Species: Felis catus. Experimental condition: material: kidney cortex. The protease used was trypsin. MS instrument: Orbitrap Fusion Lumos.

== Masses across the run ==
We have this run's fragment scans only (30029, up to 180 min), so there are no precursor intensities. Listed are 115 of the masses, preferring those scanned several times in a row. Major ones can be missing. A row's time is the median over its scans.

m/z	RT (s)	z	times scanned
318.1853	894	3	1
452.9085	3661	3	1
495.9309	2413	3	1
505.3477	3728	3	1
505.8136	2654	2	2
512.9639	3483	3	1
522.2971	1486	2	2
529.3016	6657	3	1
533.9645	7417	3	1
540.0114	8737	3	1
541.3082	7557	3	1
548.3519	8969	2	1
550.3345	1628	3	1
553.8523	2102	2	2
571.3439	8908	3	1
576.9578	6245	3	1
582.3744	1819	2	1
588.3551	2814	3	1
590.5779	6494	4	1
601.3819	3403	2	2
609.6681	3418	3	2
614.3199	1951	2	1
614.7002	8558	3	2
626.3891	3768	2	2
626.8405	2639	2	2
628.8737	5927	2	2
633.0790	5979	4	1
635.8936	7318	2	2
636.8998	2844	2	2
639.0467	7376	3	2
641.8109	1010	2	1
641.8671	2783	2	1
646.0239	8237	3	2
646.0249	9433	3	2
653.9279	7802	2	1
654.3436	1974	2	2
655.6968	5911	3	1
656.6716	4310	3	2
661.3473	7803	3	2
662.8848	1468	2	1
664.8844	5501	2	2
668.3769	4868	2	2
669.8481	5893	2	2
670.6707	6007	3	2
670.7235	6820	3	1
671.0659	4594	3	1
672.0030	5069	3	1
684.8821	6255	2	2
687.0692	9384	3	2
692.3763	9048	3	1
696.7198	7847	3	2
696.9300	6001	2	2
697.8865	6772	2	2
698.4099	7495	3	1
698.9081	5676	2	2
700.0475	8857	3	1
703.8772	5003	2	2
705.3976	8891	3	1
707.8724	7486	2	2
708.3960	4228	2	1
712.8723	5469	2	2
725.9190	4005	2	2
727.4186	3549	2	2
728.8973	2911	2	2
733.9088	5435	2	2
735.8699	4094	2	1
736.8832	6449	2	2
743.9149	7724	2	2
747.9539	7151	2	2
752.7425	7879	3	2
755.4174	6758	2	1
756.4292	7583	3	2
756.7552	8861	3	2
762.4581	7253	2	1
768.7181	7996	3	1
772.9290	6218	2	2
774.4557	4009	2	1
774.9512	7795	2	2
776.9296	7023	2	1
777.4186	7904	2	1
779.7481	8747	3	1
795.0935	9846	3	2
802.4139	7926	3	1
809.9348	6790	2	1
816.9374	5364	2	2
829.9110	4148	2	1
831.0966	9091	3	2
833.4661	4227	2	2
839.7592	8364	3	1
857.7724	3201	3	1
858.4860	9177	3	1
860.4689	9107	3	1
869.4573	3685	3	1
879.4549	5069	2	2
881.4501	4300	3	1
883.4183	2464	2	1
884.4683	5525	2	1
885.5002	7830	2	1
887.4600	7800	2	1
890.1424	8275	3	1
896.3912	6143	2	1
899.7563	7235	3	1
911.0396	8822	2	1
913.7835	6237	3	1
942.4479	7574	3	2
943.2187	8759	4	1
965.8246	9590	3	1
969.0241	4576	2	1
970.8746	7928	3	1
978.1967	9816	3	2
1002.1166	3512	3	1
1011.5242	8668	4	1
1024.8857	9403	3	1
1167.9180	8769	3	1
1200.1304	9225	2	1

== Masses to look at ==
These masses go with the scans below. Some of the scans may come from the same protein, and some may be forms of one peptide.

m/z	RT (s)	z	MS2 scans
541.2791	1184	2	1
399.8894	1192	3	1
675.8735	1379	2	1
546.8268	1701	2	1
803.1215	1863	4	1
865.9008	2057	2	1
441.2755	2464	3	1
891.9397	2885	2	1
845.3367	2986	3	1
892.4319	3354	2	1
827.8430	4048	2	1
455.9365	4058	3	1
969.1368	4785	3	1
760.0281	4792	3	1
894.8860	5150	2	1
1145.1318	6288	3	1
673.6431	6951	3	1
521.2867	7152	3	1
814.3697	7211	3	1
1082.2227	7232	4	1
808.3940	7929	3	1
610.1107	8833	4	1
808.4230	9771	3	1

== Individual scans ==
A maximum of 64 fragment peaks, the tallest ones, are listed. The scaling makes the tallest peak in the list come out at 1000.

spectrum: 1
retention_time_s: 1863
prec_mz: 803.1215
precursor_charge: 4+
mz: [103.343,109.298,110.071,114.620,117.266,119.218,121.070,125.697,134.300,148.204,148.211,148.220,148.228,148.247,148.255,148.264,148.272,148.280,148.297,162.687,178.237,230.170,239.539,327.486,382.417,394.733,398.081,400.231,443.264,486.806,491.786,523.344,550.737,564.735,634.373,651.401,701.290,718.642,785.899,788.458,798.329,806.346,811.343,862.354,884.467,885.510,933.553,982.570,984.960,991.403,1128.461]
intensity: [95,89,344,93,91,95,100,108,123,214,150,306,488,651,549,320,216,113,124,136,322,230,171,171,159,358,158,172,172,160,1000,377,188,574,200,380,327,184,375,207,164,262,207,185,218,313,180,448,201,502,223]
Top hit: (+229.16)-DGSDEEEHLC(+57.02)HTPETTC(+57.02)PPHQFK(+229.16) - confident, 99%
Protein: EGF-like domain-containing protein (LRP2, A0ABI8A380)
Interpreted peaks: Imm-H = 110.07, whole tag = 230.17, y4^2 = 394.73, y5^2 = 443.26, y6^2 = 491.79, y2 = 523.34, b8^2 = 564.74, y3-17 = 634.37, y3 = 651.40, b10^2 = 701.29, y11^2 = 785.90, y4 = 788.46, b12-18^2 = 811.34, b6 = 862.35, y5 = 885.51, y6 = 982.57, y14^2 = 984.96, b7 = 991.40, b8 = 1128.46

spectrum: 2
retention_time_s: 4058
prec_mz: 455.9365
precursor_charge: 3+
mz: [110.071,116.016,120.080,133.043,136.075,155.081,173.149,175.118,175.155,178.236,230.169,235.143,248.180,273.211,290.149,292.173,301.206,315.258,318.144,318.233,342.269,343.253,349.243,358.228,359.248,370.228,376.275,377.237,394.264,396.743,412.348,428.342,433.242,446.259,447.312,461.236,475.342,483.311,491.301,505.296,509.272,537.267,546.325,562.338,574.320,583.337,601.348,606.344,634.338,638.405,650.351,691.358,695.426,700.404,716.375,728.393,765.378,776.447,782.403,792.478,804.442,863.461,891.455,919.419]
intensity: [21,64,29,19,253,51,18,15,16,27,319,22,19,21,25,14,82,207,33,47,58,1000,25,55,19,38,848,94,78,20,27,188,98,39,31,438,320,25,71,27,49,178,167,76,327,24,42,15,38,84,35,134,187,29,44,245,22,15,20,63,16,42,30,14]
Top hit: (+229.16)-AC(+57.02)LPGYVK(+229.16) - confident, 99%
Protein: EGF-like domain-containing protein (LRP2, A0ABI8A380)
Interpreted peaks: Imm-C(cam) = 133.04, Imm-Y = 136.08, PG internal = 155.08, whole tag = 230.17, a1 = 273.21, b1 = 301.21, PGY internal = 318.14, y1-17 = 359.25, y1 = 376.28, y5^2 = 396.74, a2 = 433.24, b2 = 461.24, y2 = 475.34, a3 = 546.33, b3 = 574.32, y3 = 638.41, y4 = 695.43, a5 = 700.40, b5 = 728.39, y5 = 792.48, a6 = 863.46, b6 = 891.46

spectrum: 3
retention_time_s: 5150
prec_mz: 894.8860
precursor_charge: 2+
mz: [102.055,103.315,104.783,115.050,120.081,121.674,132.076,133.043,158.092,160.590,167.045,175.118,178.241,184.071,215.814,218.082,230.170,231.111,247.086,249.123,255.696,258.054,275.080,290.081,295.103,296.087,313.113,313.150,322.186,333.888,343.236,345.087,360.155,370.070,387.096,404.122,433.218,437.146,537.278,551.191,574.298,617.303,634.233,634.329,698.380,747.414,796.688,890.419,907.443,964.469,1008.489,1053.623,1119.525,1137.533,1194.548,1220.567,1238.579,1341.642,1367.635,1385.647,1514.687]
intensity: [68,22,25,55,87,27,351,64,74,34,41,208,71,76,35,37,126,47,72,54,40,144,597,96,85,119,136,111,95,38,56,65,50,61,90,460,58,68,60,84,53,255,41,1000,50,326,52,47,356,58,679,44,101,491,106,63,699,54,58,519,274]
Top hit: NC(+57.02)EFTETC(+57.02)LPSQFR - confident, 99%
Protein: EGF-like domain-containing protein (LRP2, A0ABI8A380)
Interpreted peaks: Imm-E = 102.06, Imm-F = 120.08, Imm-C(cam) = 133.04, y1-17 = 158.09, y1 = 175.12, FT-18 internal = 231.11, a2 = 247.09, FT internal = 249.12, b2-17 = 258.05, b2 = 275.08, C(+57.02)E internal = 290.08, PSQ internal = 313.15, y2 = 322.19, b3-17 = 387.10, b3 = 404.12, y3-17 = 433.22, C(+57.02)EF internal = 437.15, y4 = 537.28, b4 = 551.19, y5-17 = 617.30, b5-18 = 634.23, y5 = 634.33, y6 = 747.41, y7-17 = 890.42, y7 = 907.44, y8 = 1008.49, y9-18 = 1119.53, y9 = 1137.53, y10-18 = 1220.57, y10 = 1238.58, y11-18 = 1367.64, y11 = 1385.65, y12 = 1514.69

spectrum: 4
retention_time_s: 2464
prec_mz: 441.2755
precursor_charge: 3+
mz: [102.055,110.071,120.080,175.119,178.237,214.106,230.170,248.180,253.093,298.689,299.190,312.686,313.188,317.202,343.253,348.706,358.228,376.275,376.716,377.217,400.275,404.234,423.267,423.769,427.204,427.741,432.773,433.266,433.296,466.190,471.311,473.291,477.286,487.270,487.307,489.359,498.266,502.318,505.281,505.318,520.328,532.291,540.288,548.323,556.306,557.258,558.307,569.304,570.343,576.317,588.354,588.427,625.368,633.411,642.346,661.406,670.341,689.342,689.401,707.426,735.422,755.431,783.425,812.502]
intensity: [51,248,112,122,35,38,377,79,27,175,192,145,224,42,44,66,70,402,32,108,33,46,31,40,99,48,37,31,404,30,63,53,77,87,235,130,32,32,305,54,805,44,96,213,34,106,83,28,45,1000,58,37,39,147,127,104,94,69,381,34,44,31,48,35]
Top hit: (+229.16)-SSTAIISGK(+229.16) - confident, 99%
Protein: EGF-like domain-containing protein (LRP2, A0ABI8A380)
Interpreted peaks: whole tag = 230.17, b1 = 317.20, y1 = 376.28, b2 = 404.23, y2 = 433.30, a3 = 477.29, b3-18 = 487.27, y3-18 = 502.32, b3 = 505.28, y3 = 520.33, a4 = 548.32, b4-18 = 558.31, b4 = 576.32, y4 = 633.41, p^2 = 661.41, b5 = 689.40

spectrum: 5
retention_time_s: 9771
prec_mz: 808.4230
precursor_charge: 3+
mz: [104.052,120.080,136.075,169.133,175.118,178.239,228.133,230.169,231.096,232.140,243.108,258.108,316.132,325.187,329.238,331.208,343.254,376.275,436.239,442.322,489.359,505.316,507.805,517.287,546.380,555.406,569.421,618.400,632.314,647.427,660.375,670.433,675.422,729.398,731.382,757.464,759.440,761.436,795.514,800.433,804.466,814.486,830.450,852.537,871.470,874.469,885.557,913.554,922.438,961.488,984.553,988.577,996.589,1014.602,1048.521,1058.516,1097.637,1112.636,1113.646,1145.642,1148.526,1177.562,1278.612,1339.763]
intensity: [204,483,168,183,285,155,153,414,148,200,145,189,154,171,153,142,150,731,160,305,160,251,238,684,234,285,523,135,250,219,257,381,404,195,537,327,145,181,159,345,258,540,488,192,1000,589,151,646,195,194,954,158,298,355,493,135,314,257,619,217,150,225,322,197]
Top hit: (+229.16)-VLLN(+0.98)SGVTMTESMVVDWVGR - confident, 99%
Protein: EGF-like domain-containing protein (LRP2, A0ABI8A380)
Interpreted peaks: Imm-M = 104.05, y1 = 175.12, whole tag = 230.17, y2 = 232.14, b1 = 329.24, y3 = 331.21, b2 = 442.32, y4 = 517.29, b3 = 555.41, y5 = 632.31, b4 = 670.43, y6 = 731.38, b5 = 757.46, b6 = 814.49, y7 = 830.45, a7 = 885.56, b7 = 913.55, y8 = 961.49, b8-18 = 996.59, b8 = 1014.60, y9 = 1048.52, b9 = 1145.64, y10 = 1177.56, y11 = 1278.61

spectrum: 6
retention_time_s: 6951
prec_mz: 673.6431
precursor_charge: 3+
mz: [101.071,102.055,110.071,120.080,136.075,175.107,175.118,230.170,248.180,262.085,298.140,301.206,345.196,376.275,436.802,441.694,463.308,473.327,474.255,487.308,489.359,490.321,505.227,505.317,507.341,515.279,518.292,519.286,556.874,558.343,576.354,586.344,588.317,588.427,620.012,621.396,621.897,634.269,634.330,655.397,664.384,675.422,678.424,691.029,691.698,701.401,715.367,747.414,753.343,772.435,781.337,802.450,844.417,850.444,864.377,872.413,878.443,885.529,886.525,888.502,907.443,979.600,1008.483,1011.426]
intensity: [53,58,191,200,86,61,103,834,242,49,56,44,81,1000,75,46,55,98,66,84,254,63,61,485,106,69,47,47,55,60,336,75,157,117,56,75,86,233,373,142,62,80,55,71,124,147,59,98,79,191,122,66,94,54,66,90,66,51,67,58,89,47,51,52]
Compared with scan 3, this peptide measures about 230.15 Da heavier. Shared peaks include that scan's y1, y5, y6, y7 and y8. Moved by the same mass: that scan's b2 to 505.23, b3 to 634.27, b4 to 781.34.
Top hit: (+229.16)-N(+0.98)C(+57.02)EFTETC(+57.02)LPSQFR - confident, 99%
Protein: EGF-like domain-containing protein (LRP2, A0ABI8A380)
Interpreted peaks: Imm-Q = 101.07, Imm-E = 102.06, Imm-F = 120.08, y1 = 175.12, whole tag = 230.17, b1 = 345.20, b2 = 505.23, b3 = 634.27, y5 = 634.33, y6 = 747.41, a4 = 753.34, b4 = 781.34, b5-18 = 864.38, y7 = 907.44, y8 = 1008.48, b6 = 1011.43

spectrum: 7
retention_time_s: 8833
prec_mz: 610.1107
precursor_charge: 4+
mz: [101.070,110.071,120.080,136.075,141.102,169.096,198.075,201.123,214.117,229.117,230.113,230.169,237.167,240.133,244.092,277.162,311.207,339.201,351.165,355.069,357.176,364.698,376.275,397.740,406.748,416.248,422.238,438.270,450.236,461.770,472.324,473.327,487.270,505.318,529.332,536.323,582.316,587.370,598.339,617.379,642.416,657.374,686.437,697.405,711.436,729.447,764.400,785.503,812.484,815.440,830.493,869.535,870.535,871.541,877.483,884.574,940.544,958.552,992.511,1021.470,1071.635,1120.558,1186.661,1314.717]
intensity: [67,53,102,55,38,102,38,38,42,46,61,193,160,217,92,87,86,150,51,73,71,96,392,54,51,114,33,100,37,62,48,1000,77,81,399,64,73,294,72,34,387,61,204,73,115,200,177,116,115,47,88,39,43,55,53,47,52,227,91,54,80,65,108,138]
Top hit: (+229.16)-WLISTQLDQPAAVVVNPK(+229.16) - confident, 99%
Protein: EGF-like domain-containing protein (LRP2, A0ABI8A380)
Interpreted peaks: Imm-Q = 101.07, PA-28 internal = 141.10, PA internal = 169.10, IS internal = 201.12, VN internal = 214.12, LD internal = 229.12, TQ internal = 230.11, whole tag = 230.17, y2^2 = 237.17, PAA internal = 240.13, DQ internal = 244.09, PAAV internal = 339.20, QLD internal = 357.18, y1 = 376.28, b1 = 416.25, PAAVV internal = 438.27, y2 = 473.33, y8-17^2 = 505.32, b2 = 529.33, y3 = 587.37, b3 = 642.42, y4 = 686.44, b4-18 = 711.44, b4 = 729.45, y5 = 785.50, b5-18 = 812.48, b5 = 830.49, y6 = 884.57, b6-18 = 940.54, b6 = 958.55, b7 = 1071.64, b8 = 1186.66, b9 = 1314.72

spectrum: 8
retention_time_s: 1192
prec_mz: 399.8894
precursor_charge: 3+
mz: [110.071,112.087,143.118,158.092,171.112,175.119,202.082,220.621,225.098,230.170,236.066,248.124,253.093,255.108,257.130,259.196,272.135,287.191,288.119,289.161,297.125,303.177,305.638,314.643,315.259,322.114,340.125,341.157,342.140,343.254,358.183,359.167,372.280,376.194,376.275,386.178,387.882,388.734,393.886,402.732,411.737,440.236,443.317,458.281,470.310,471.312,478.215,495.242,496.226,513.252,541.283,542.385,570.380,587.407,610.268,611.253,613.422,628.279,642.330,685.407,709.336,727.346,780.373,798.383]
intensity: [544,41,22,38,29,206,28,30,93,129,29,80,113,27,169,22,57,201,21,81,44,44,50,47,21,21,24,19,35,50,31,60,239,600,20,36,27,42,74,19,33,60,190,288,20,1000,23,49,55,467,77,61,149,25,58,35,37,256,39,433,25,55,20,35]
Top hit: (+229.16)-GLAVDHSNR - confident, 99%
Protein: EGF-like domain-containing protein (LRP2, A0ABI8A380)
Interpreted peaks: Imm-H = 110.07, Imm-R-17 = 112.09, AV-28 internal = 143.12, y1-17 = 158.09, AV internal = 171.11, y1 = 175.12, SN internal = 202.08, HS internal = 225.10, whole tag = 230.17, y4-18^2 = 248.12, DH internal = 253.09, y4^2 = 257.13, a1 = 259.20, y2-17 = 272.14, b1 = 287.19, y2 = 289.16, y5-18^2 = 305.64, y5^2 = 314.64, DHS-18 internal = 322.11, DHS internal = 340.13, y3-18 = 358.18, y3-17 = 359.17, a2 = 372.28, y3 = 376.19, p-18^3 = 393.89, b6-18^2 = 402.73, b6^2 = 411.74, a3 = 443.32, b3 = 471.31, y4-18 = 495.24, y4-17 = 496.23, y4 = 513.25, a4 = 542.39, b4 = 570.38, y5-18 = 610.27, y5-17 = 611.25, y5 = 628.28, b5 = 685.41, y6-18 = 709.34, y6 = 727.35, y7-18 = 780.37, y7 = 798.38

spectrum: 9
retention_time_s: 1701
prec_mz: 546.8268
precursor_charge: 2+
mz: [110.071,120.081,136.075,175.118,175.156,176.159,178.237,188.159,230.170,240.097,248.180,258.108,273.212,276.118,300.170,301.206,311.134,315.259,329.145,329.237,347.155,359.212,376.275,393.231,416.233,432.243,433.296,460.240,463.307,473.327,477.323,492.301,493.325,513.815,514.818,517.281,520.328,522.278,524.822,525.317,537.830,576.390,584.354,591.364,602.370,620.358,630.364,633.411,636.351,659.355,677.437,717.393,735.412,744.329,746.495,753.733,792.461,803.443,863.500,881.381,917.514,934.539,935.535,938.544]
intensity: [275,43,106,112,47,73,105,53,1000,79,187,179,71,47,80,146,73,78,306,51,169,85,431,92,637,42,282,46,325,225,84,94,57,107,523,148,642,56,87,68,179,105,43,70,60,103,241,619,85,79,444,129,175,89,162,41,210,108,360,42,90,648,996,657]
Against scan 4, the neutral mass is about 229.17 Da lighter. The peaks in common include scan 4's y1, y2, y3 and y4. Moved by the same mass: that scan's b3 to 276.12, b4 to 347.16, b5 to 460.24.
Top hit: SSTAIISGK(+229.16) - confident, 99%
Protein: EGF-like domain-containing protein (LRP2, A0ABI8A380)
Interpreted peaks: whole tag = 230.17, b3-18 = 258.11, b3 = 276.12, b4-18 = 329.15, b4 = 347.16, y1 = 376.28, a5 = 432.24, y2 = 433.30, b5 = 460.24, y3 = 520.33, y4 = 633.41, y5 = 746.50

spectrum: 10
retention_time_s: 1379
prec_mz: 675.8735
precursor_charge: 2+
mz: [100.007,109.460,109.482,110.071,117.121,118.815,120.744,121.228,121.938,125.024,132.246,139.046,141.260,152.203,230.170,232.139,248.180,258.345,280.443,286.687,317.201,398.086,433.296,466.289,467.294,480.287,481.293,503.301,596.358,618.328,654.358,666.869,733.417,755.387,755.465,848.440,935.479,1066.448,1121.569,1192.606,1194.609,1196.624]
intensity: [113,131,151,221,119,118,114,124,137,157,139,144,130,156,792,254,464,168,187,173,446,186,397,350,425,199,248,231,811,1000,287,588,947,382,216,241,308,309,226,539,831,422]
Top hit: (+229.16)-SVSDHYGK(+229.16) - confident, 99%
Protein: EGF-like domain-containing protein (LRP2, A0ABI8A380)
Interpreted peaks: Imm-H = 110.07, whole tag = 230.17, b1 = 317.20, y2 = 433.30, b3 = 503.30, y3 = 596.36, b4 = 618.33, p-18^2 = 666.87, y4 = 733.42, b5 = 755.39, y5 = 848.44, y6 = 935.48

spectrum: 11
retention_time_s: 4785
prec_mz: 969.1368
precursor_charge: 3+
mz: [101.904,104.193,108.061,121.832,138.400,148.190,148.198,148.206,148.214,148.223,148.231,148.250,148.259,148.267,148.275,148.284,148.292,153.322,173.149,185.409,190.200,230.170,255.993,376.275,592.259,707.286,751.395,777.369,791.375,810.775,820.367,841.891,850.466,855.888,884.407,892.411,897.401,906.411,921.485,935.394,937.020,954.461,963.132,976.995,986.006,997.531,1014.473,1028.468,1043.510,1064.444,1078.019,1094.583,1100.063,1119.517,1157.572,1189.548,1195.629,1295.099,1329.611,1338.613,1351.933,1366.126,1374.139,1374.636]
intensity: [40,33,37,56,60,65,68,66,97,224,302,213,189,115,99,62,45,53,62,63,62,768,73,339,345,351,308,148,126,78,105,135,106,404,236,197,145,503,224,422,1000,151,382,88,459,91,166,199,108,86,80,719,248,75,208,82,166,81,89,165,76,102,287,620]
Top hit: (+229.16)-SC(+57.02)DDIDEC(+57.02)K(+229.16)ETPFVC(+57.02)SQK(+229.16) - confident, 99%
Protein: EGF-like domain-containing protein (LRP2, A0ABI8A380)
Interpreted peaks: whole tag = 230.17, y1 = 376.28, b3 = 592.26, b4 = 707.29, y4 = 751.40, b9^2 = 791.38, b5 = 820.37, y5 = 850.47, b10^2 = 855.89, b11-18^2 = 897.40, b11^2 = 906.41, y11^2 = 921.49, b6 = 935.39, p-18^3 = 963.13, y12-18^2 = 977.00, y12^2 = 986.01, y6 = 997.53, b13^2 = 1028.47, y13^2 = 1043.51, b7 = 1064.44, y7 = 1094.58, y14^2 = 1100.06, y15^2 = 1157.57, y8 = 1195.63, y17^2 = 1295.10

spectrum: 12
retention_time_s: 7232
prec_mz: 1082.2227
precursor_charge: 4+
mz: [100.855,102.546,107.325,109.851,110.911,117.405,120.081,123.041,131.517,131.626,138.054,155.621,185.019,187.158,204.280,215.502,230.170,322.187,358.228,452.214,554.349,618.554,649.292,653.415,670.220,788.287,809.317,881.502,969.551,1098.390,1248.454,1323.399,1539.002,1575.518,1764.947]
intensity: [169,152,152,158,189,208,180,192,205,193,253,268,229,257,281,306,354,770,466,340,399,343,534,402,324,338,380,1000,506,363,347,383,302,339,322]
Top hit: (+229.16)-QPVVNNPC(+57.02)GTNN(+0.98)GGC(+57.02)SHLC(+57.02)LITAGGNGFTC(+57.02)EC(+57.02)PDDFR - unlikely, 35%; alternatively (+229.16)-QPVVNNPC(+57.02)GTNNGGC(+57.02)SHLC(+57.02)LITAGGN(+0.98)GFTC(+57.02)EC(+57.02)PDDFR - unlikely, 15%; alternatively (+229.16)-QPVVNNPC(+57.02)GTN(+0.98)NGGC(+57.02)SHLC(+57.02)LITAGGNGFTC(+57.02)EC(+57.02)PDDFR - unlikely, 5%
Protein: EGF-like domain-containing protein (LRP2, A0ABI8A380), if the peptide is right
Interpreted peaks (best match): Imm-F = 120.08, whole tag = 230.17, y2 = 322.19, b1 = 358.23, b3 = 554.35, y5 = 649.29, b4 = 653.42, y6 = 809.32, b6 = 881.50, y8 = 1098.39

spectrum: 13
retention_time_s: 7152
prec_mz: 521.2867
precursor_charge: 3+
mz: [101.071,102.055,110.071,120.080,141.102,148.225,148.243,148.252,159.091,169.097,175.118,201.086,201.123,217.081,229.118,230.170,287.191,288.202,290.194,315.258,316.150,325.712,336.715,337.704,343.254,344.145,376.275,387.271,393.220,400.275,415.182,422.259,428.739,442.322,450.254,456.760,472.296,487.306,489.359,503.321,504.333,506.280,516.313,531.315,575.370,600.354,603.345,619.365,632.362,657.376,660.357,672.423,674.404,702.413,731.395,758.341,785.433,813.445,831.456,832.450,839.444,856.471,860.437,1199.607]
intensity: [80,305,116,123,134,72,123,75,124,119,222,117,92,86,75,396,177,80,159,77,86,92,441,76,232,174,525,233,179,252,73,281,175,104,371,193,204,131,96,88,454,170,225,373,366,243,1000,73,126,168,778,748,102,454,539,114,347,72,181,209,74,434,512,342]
Top hit: (+229.16)-IGMEAEVSEVIR - confident, 99%
Protein: EGF-like domain-containing protein (LRP2, A0ABI8A380)
Interpreted peaks: Imm-E = 102.06, y1 = 175.12, whole tag = 230.17, y2 = 288.20, a1 = 315.26, EVS internal = 316.15, b1 = 343.25, y3 = 387.27, b2 = 400.28, a3 = 503.32, y4 = 516.31, b3 = 531.32, y5 = 603.35, a4 = 632.36, b4 = 660.36, y6 = 702.41, b5 = 731.40, y7-18 = 813.45, y7 = 831.46, b6 = 860.44

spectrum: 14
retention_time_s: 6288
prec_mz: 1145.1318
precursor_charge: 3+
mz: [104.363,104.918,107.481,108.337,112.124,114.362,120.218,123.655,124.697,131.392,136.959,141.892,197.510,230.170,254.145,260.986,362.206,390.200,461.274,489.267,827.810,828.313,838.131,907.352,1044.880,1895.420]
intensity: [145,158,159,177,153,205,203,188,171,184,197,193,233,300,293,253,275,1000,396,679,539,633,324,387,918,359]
Top hit: (+229.16)-C(+57.02)VPQWAVC(+57.02)N(+0.98)GFDDC(+57.02)RDNSDEQGC(+57.02)EER - possible, 60%
Protein: EGF-like domain-containing protein (LRP2, A0ABI8A380), if the peptide is right
Interpreted peaks: whole tag = 230.17, a1 = 362.21, b1 = 390.20, a2 = 461.27, b2 = 489.27, y13^2 = 827.81, y13^2 13C = 828.31, y7 = 907.35, y17^2 = 1044.88

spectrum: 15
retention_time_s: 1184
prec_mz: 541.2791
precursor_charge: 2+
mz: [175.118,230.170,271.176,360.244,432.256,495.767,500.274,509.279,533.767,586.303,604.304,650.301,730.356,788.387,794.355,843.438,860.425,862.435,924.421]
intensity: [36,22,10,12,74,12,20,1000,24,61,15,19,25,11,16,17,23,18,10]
Top hit: (+229.16)-ASM(+15.99)DGSLR - probable, 90%
Protein: EGF-like domain-containing protein (LRP2, A0ABI8A380)
Interpreted peaks: y1 = 175.12, whole tag = 230.17, y2-17 = 271.18, a2 = 360.24, y4 = 432.26, p-64^2 = 509.28, b4-64 = 586.30, b4 = 650.30, b6-64 = 730.36, b6 = 794.36, b7-64 = 843.44

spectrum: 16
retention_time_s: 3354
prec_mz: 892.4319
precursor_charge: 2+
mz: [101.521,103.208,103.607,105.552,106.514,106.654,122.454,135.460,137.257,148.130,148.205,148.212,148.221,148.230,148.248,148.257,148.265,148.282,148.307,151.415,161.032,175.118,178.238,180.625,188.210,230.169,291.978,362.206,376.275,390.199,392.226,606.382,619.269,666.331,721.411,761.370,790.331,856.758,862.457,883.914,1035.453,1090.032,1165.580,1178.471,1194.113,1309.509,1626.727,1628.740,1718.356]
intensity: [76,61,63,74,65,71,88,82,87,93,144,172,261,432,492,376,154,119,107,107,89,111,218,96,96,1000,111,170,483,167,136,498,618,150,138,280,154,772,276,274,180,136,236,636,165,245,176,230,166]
Top hit: (+229.16)-C(+57.02)NN(+0.98)GNC(+57.02)IDMVK(+229.16) - probable, 95%
Protein: EGF-like domain-containing protein (LRP2, A0ABI8A380)
Interpreted peaks: whole tag = 230.17, a1 = 362.21, y1 = 376.28, b1 = 390.20, y3 = 606.38, b3 = 619.27, y4 = 721.41, b5 = 790.33, p-17^2 = 883.91, y8 = 1165.58, b8 = 1178.47, b9 = 1309.51

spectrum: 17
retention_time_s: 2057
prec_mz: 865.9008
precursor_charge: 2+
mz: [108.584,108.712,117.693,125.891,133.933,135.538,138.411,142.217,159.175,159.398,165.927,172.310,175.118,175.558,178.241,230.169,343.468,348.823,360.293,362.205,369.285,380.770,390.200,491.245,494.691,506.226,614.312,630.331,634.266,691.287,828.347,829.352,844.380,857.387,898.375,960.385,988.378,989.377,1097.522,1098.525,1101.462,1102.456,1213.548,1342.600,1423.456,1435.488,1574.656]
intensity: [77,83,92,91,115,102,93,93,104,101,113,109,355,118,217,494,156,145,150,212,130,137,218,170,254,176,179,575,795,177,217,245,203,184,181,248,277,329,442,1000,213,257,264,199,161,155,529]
Top hit: (+229.16)-C(+57.02)EDGHC(+57.02)IPATWR - confident, 99%
Protein: EGF-like domain-containing protein (LRP2, A0ABI8A380)
Interpreted peaks: y1 = 175.12, whole tag = 230.17, a1 = 362.21, b1 = 390.20, a2 = 491.25, b6^2 = 494.69, y5 = 630.33, b3 = 634.27, b4 = 691.29, b5 = 828.35, p-17^2 = 857.39, a6 = 960.39, b6 = 988.38, b6 13C = 989.38, y9 = 1097.52, b7 = 1101.46, b7 13C = 1102.46

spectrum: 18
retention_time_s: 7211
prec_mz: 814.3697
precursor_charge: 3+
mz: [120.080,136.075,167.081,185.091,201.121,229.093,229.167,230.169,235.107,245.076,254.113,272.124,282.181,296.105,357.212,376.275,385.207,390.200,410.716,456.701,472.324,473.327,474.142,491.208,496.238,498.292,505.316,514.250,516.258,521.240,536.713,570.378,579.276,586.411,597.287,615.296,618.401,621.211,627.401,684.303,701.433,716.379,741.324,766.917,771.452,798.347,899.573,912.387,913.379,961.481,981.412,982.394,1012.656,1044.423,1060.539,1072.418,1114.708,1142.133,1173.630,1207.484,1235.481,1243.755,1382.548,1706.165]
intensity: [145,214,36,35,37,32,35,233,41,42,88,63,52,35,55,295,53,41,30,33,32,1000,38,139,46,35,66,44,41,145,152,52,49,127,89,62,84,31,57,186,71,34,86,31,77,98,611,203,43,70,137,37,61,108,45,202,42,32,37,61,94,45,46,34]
Top hit: (+229.16)-C(+57.02)MYGGNC(+57.02)YFDENDLPK(+229.16) - confident, 99%
Protein: EGF-like domain-containing protein (LRP2, A0ABI8A380)
Interpreted peaks: Imm-F = 120.08, Imm-Y = 136.08, GGN internal = 229.09, whole tag = 230.17, DE internal = 245.08, y1 = 376.28, b1 = 390.20, y2 = 473.33, DEND internal = 474.14, b2 = 521.24, y3 = 586.41, b3 = 684.30, y4 = 701.43, b4 = 741.32, b5 = 798.35, b6 = 912.39, a7 = 1044.42, b7 = 1072.42, a8 = 1207.48, b8 = 1235.48, b9 = 1382.55

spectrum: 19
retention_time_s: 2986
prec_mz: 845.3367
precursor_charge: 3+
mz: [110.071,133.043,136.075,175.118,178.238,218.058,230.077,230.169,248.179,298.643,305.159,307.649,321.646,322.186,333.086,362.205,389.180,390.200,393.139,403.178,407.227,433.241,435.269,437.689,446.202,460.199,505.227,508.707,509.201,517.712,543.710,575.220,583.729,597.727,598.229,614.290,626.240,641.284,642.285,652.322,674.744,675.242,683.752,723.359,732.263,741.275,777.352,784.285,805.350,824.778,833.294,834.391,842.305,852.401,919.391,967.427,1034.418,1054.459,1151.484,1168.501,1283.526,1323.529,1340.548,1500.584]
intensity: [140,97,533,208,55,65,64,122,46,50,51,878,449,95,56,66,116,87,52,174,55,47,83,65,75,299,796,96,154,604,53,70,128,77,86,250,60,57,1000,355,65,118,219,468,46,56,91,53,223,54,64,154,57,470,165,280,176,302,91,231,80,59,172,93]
Top hit: (+229.16)-C(+57.02)DHYNDC(+57.02)GDNSDEAGC(+57.02)LFR - confident, 99%
Protein: EGF-like domain-containing protein (LRP2, A0ABI8A380)
Interpreted peaks: Imm-H = 110.07, Imm-C(cam) = 133.04, Imm-Y = 136.08, y1 = 175.12, C(+57.02)G internal = 218.06, ND internal = 230.08, whole tag = 230.17, y2-17 = 305.16, b3^2 = 321.65, y2 = 322.19, DC(+57.02)G internal = 333.09, a1 = 362.21, b1 = 390.20, YND internal = 393.14, b4^2 = 403.18, y3 = 435.27, b5^2 = 460.20, b2 = 505.23, b6-18^2 = 508.71, b6-17^2 = 509.20, b6^2 = 517.71, b7^2 = 597.73, b7^2 13C = 598.23, a3 = 614.29, b8^2 = 626.24, b3 = 642.29, y5 = 652.32, b9-18^2 = 674.74, b9-17^2 = 675.24, b9^2 = 683.75, y6 = 723.36, b10-17^2 = 732.26, a4 = 777.35, b11^2 = 784.29, b4 = 805.35, b12-17^2 = 833.29, y7-18 = 834.39, y7 = 852.40, b5 = 919.39, y8 = 967.43, b6 = 1034.42, y9 = 1054.46, y10-17 = 1151.48, y10 = 1168.50, y11 = 1283.53, y12-17 = 1323.53, y12 = 1340.55, y13 = 1500.58

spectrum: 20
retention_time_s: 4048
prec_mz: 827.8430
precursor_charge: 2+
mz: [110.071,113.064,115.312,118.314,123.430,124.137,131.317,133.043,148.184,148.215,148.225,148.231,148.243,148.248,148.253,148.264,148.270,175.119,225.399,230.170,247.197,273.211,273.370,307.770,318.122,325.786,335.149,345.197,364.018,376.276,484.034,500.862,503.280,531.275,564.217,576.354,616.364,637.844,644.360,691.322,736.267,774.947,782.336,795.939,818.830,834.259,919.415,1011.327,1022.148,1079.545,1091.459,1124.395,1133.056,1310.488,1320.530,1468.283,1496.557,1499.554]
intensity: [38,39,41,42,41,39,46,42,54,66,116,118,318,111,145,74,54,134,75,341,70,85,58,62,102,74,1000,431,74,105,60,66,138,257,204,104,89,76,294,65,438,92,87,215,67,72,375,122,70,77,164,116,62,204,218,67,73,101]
Top hit: (+229.16)-DWLC(+57.02)DGDNDC(+57.02)R - confident, 99%
Protein: EGF-like domain-containing protein (LRP2, A0ABI8A380)
Interpreted peaks: Imm-C(cam) = 133.04, y1 = 175.12, whole tag = 230.17, y2-17 = 318.12, y2 = 335.15, b1 = 345.20, a2 = 503.28, b2 = 531.28, y4 = 564.22, a3 = 616.36, b3 = 644.36, y6 = 736.27, p-18^2 = 818.83, y7-17 = 834.26, b5 = 919.42, y8 = 1011.33, b7 = 1091.46, y10 = 1310.49, b9 = 1320.53

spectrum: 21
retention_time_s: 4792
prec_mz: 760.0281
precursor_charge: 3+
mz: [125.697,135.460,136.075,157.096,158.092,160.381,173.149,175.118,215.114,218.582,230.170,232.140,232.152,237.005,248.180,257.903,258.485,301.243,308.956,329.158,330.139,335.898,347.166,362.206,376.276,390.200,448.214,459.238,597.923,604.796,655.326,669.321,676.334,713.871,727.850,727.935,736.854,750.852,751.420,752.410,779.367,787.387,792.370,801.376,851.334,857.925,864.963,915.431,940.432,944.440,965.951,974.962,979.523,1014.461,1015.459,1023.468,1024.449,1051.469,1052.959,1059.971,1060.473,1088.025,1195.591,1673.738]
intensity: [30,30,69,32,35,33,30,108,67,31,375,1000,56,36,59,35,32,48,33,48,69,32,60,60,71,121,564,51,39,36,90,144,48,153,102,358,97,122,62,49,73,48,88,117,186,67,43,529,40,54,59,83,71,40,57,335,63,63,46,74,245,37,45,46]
Top hit: (+229.16)-C(+57.02)WC(+57.02)DK(+229.16)EYTLDTN(+0.98)GR at M+1 - probable, 90%
Protein: EGF-like domain-containing protein (LRP2, A0ABI8A380)
Interpreted peaks: Imm-Y = 136.08, y1-17 = 158.09, y1 = 175.12, y2-17 = 215.11, whole tag = 230.17, y2 = 232.14, y3-18 = 329.16, y3-17 = 330.14, y3 = 347.17, a1 = 362.21, b1 = 390.20, y4 = 448.21, b5^2 = 604.80, b6^2 = 669.32, y10^2 = 713.87, b7^2 = 750.85, K(+229.16)EYT internal = 751.42, b8-18^2 = 792.37, b8^2 = 801.38, b4 = 851.33, b9^2 = 857.93, b10^2 = 915.43, y8 = 940.43, y13^2 = 944.44, b11^2 = 965.95, b12-18^2 = 1014.46, b12^2 = 1023.47, y9-18 = 1051.47

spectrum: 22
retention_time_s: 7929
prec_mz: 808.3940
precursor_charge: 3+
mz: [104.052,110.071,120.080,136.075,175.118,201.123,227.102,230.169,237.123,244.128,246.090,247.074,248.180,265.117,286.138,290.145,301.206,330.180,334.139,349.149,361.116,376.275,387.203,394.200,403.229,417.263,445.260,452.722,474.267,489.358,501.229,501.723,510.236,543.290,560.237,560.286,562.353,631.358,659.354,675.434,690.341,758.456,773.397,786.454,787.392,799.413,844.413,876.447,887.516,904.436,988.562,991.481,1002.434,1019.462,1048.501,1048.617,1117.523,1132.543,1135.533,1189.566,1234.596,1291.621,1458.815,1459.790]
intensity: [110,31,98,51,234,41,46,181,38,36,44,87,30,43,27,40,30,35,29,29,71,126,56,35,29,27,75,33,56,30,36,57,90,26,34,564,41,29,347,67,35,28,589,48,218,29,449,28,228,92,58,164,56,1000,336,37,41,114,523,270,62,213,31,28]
Top hit: (+229.16)-SGADVNMDIGVSGFGPESAIDR - confident, 99%
Protein: EGF-like domain-containing protein (LRP2, A0ABI8A380)
Interpreted peaks: Imm-M = 104.05, Imm-F = 120.08, y1 = 175.12, PE internal = 227.10, whole tag = 230.17, GVS internal = 244.13, NM internal = 246.09, MD internal = 247.07, ADV internal = 286.14, y2 = 290.15, SGFG internal = 349.15, NMD internal = 361.12, y7^2 = 394.20, y3 = 403.23, a3 = 417.26, b3 = 445.26, y4 = 474.27, y5-18 = 543.29, b4 = 560.29, a5 = 631.36, b5 = 659.35, y6 = 690.34, b6 = 773.40, y7 = 787.39, y8 = 844.41, a7 = 876.45, b7 = 904.44, y9 = 991.48, b8-17 = 1002.43, b8 = 1019.46, y10 = 1048.50, y11-18 = 1117.52, b9 = 1132.54, y11 = 1135.53, b10 = 1189.57, y12 = 1234.60, y13 = 1291.62

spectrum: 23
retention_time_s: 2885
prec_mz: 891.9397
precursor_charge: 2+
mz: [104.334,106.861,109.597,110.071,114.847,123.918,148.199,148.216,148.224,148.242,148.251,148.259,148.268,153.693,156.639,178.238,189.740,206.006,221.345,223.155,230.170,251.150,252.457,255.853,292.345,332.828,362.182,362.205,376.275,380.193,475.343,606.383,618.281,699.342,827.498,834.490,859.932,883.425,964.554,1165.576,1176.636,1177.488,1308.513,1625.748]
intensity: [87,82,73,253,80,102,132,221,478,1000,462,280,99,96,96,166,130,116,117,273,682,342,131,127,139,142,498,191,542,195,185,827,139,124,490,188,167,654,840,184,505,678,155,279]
Relative to scan 16, this peptide measures about 0.98 Da lighter. Recurring here: scan 16's y1, y3 and y8. Shifted by that mass: that scan's b3 to 618.28, b8 to 1177.49, b9 to 1308.51.
Top hit: (+229.16)-C(+57.02)NNGNC(+57.02)IDMVK(+229.16) - confident, 99%
Protein: EGF-like domain-containing protein (LRP2, A0ABI8A380)
Interpreted peaks: whole tag = 230.17, a1 = 362.21, y1 = 376.28, y2 = 475.34, y3 = 606.38, b3 = 618.28, y5 = 834.49, p-17^2 = 883.43, y8 = 1165.58, b8 = 1177.49, b9 = 1308.51

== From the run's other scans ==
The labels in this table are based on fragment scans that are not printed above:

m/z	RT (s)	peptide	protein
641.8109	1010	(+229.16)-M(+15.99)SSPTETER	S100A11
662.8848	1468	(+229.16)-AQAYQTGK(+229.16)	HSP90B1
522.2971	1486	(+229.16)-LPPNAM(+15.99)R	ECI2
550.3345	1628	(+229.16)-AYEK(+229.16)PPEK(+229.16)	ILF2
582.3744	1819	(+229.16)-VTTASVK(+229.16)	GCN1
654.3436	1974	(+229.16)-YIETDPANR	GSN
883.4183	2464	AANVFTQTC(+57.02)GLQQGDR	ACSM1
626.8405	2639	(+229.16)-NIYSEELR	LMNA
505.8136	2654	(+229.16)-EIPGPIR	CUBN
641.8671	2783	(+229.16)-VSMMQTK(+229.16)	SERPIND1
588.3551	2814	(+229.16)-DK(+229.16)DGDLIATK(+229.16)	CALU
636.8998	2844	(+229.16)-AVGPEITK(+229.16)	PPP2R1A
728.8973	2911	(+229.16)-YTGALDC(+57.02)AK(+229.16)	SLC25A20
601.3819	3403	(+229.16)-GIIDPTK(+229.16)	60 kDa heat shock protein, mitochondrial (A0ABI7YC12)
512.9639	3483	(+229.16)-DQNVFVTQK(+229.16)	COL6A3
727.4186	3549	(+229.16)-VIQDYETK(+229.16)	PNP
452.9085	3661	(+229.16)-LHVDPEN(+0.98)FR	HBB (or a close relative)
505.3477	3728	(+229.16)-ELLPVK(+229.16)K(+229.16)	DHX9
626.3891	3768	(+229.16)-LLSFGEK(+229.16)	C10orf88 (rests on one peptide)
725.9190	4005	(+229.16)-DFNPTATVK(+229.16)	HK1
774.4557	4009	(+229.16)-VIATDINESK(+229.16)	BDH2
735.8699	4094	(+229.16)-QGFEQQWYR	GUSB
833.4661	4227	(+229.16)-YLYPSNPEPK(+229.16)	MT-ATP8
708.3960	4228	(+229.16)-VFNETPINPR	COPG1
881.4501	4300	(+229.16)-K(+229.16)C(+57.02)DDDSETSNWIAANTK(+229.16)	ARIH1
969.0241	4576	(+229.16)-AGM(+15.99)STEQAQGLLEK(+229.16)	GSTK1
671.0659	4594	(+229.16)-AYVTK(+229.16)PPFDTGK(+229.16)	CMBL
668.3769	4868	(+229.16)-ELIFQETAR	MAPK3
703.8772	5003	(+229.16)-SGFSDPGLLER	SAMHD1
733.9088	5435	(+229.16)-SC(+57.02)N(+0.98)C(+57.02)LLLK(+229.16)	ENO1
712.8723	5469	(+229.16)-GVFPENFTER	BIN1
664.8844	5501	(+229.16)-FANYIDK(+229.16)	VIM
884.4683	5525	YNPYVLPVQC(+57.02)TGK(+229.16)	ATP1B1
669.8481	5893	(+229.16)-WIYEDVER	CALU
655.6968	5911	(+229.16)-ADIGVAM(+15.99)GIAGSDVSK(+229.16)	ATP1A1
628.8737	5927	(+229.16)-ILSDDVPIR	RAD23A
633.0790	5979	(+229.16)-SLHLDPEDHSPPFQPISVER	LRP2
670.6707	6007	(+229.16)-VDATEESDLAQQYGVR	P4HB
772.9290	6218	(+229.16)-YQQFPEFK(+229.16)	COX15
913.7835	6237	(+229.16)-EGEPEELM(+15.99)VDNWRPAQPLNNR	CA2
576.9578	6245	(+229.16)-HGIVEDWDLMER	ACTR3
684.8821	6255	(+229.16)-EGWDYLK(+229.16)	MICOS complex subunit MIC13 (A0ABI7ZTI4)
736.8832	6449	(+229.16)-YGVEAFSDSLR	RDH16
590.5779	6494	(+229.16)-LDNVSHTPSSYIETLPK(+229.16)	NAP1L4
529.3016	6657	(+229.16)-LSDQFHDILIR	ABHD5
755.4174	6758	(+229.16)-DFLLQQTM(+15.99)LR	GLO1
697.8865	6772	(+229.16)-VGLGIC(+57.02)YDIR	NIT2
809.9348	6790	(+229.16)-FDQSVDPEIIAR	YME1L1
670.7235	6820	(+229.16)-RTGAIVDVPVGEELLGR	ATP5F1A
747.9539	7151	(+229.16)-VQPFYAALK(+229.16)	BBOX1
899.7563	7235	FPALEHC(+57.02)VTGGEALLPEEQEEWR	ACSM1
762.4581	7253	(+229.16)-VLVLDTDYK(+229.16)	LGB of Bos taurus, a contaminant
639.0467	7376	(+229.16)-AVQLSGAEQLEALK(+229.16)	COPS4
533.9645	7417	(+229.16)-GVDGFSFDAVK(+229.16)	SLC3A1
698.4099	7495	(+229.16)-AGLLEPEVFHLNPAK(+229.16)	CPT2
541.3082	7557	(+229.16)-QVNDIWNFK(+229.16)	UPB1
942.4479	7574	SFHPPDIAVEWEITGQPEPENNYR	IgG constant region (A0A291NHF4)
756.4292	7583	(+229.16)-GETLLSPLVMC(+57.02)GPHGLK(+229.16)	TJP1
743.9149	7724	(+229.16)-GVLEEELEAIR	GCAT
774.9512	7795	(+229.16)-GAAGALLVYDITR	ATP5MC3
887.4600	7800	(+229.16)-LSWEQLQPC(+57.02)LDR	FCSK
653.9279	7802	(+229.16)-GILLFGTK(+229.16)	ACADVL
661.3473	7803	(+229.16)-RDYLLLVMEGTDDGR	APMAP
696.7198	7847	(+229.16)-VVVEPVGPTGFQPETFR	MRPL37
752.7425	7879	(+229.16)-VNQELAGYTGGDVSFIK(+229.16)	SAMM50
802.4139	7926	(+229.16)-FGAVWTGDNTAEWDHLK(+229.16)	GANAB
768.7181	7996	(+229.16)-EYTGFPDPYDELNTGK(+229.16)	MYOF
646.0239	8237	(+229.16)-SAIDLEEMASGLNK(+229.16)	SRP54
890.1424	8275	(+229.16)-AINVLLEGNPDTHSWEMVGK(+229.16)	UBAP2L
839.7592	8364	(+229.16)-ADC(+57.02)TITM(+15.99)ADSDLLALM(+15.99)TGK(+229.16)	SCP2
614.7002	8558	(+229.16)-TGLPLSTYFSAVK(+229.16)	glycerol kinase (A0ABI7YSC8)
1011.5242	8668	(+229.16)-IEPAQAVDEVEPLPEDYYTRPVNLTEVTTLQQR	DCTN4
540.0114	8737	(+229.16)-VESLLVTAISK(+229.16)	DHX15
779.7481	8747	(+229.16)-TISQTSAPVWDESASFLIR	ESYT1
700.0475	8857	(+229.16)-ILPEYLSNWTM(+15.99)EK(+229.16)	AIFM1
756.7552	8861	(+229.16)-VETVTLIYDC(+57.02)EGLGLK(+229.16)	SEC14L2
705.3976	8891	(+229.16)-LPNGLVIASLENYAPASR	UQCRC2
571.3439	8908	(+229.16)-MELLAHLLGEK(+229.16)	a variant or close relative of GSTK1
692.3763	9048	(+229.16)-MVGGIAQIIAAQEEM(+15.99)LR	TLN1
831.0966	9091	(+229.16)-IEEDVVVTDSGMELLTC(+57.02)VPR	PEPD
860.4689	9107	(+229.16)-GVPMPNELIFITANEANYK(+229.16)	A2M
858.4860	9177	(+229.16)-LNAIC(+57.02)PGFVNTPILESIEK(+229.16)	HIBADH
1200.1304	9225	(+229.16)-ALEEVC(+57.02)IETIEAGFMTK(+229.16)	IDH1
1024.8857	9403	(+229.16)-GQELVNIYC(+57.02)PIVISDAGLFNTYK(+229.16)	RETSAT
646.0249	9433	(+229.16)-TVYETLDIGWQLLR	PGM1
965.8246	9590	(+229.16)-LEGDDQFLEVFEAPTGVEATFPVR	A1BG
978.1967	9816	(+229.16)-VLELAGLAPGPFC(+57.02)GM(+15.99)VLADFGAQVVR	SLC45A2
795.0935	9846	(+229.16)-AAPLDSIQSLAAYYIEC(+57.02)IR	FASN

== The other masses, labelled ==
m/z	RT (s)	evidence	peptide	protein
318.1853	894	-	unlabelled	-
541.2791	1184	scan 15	(+229.16)-ASM(+15.99)DGSLR	LRP2
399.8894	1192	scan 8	(+229.16)-GLAVDHSNR	LRP2
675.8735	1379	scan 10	(+229.16)-SVSDHYGK(+229.16)	LRP2
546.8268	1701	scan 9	SSTAIISGK(+229.16)	LRP2
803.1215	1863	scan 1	(+229.16)-DGSDEEEHLC(+57.02)HTPETTC(+57.02)PPHQFK(+229.16)	LRP2
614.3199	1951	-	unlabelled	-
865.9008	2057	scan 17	(+229.16)-C(+57.02)EDGHC(+57.02)IPATWR	LRP2
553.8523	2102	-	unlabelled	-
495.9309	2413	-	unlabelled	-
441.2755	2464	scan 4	(+229.16)-SSTAIISGK(+229.16)	LRP2
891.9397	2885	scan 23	(+229.16)-C(+57.02)NNGNC(+57.02)IDMVK(+229.16)	LRP2
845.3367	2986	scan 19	(+229.16)-C(+57.02)DHYNDC(+57.02)GDNSDEAGC(+57.02)LFR	LRP2
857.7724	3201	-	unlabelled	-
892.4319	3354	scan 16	(+229.16)-C(+57.02)NN(+0.98)GNC(+57.02)IDMVK(+229.16)	LRP2
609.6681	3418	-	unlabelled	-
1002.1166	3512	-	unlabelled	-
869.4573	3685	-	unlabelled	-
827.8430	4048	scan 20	(+229.16)-DWLC(+57.02)DGDNDC(+57.02)R	LRP2
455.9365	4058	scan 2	(+229.16)-AC(+57.02)LPGYVK(+229.16)	LRP2
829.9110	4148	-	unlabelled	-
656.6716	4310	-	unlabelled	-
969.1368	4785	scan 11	(+229.16)-SC(+57.02)DDIDEC(+57.02)K(+229.16)ETPFVC(+57.02)SQK(+229.16)	LRP2
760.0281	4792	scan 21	(+229.16)-C(+57.02)WC(+57.02)DK(+229.16)EYTLDTN(+0.98)GR at M+1	LRP2
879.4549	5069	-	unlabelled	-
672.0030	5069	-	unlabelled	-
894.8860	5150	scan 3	NC(+57.02)EFTETC(+57.02)LPSQFR	LRP2
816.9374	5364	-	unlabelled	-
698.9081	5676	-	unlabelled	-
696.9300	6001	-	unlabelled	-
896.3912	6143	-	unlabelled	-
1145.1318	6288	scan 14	(+229.16)-C(+57.02)VPQWAVC(+57.02)N(+0.98)GFDDC(+57.02)RDNSDEQGC(+57.02)EER (uncertain)	LRP2, if the peptide is right
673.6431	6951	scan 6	(+229.16)-N(+0.98)C(+57.02)EFTETC(+57.02)LPSQFR	LRP2
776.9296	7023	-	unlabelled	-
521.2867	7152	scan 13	(+229.16)-IGMEAEVSEVIR	LRP2
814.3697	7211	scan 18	(+229.16)-C(+57.02)MYGGNC(+57.02)YFDENDLPK(+229.16)	LRP2
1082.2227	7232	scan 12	(+229.16)-QPVVNNPC(+57.02)GTNN(+0.98)GGC(+57.02)SHLC(+57.02)LITAGGNGFTC(+57.02)EC(+57.02)PDDFR (only a guess)	LRP2, if the peptide is right
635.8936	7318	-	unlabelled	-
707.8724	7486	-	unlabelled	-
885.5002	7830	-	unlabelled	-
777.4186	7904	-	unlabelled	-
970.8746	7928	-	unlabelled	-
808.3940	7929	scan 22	(+229.16)-SGADVNMDIGVSGFGPESAIDR	LRP2
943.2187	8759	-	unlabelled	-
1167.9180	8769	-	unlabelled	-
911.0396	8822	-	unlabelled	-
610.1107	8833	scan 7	(+229.16)-WLISTQLDQPAAVVVNPK(+229.16)	LRP2
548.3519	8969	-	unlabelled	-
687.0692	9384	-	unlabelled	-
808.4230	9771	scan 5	(+229.16)-VLLN(+0.98)SGVTMTESMVVDWVGR	LRP2

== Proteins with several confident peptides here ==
- Scans 1, 2, 3, 4, 5, 6, 7, 8, 9, 10, 11, 13, 15, 16, 17, 18, 19, 20, 21, 22 and 23: 18 peptides of EGF-like domain-containing protein (LRP2, A0ABI8A380). These scans cover residues 35-46, 1140-1153, 1285-1295, 1416-1429, 1505-1524, 1585-1592, 2239-2247, 2262-2273, 2458-2466, 2760-2778, 2821-2828, 3059-3092, 3149-3166, 4036-4043, 4176-4193, 4381-4396 and 4478-4499 of its 4651 residues. Scans 12 and 14 may belong here too.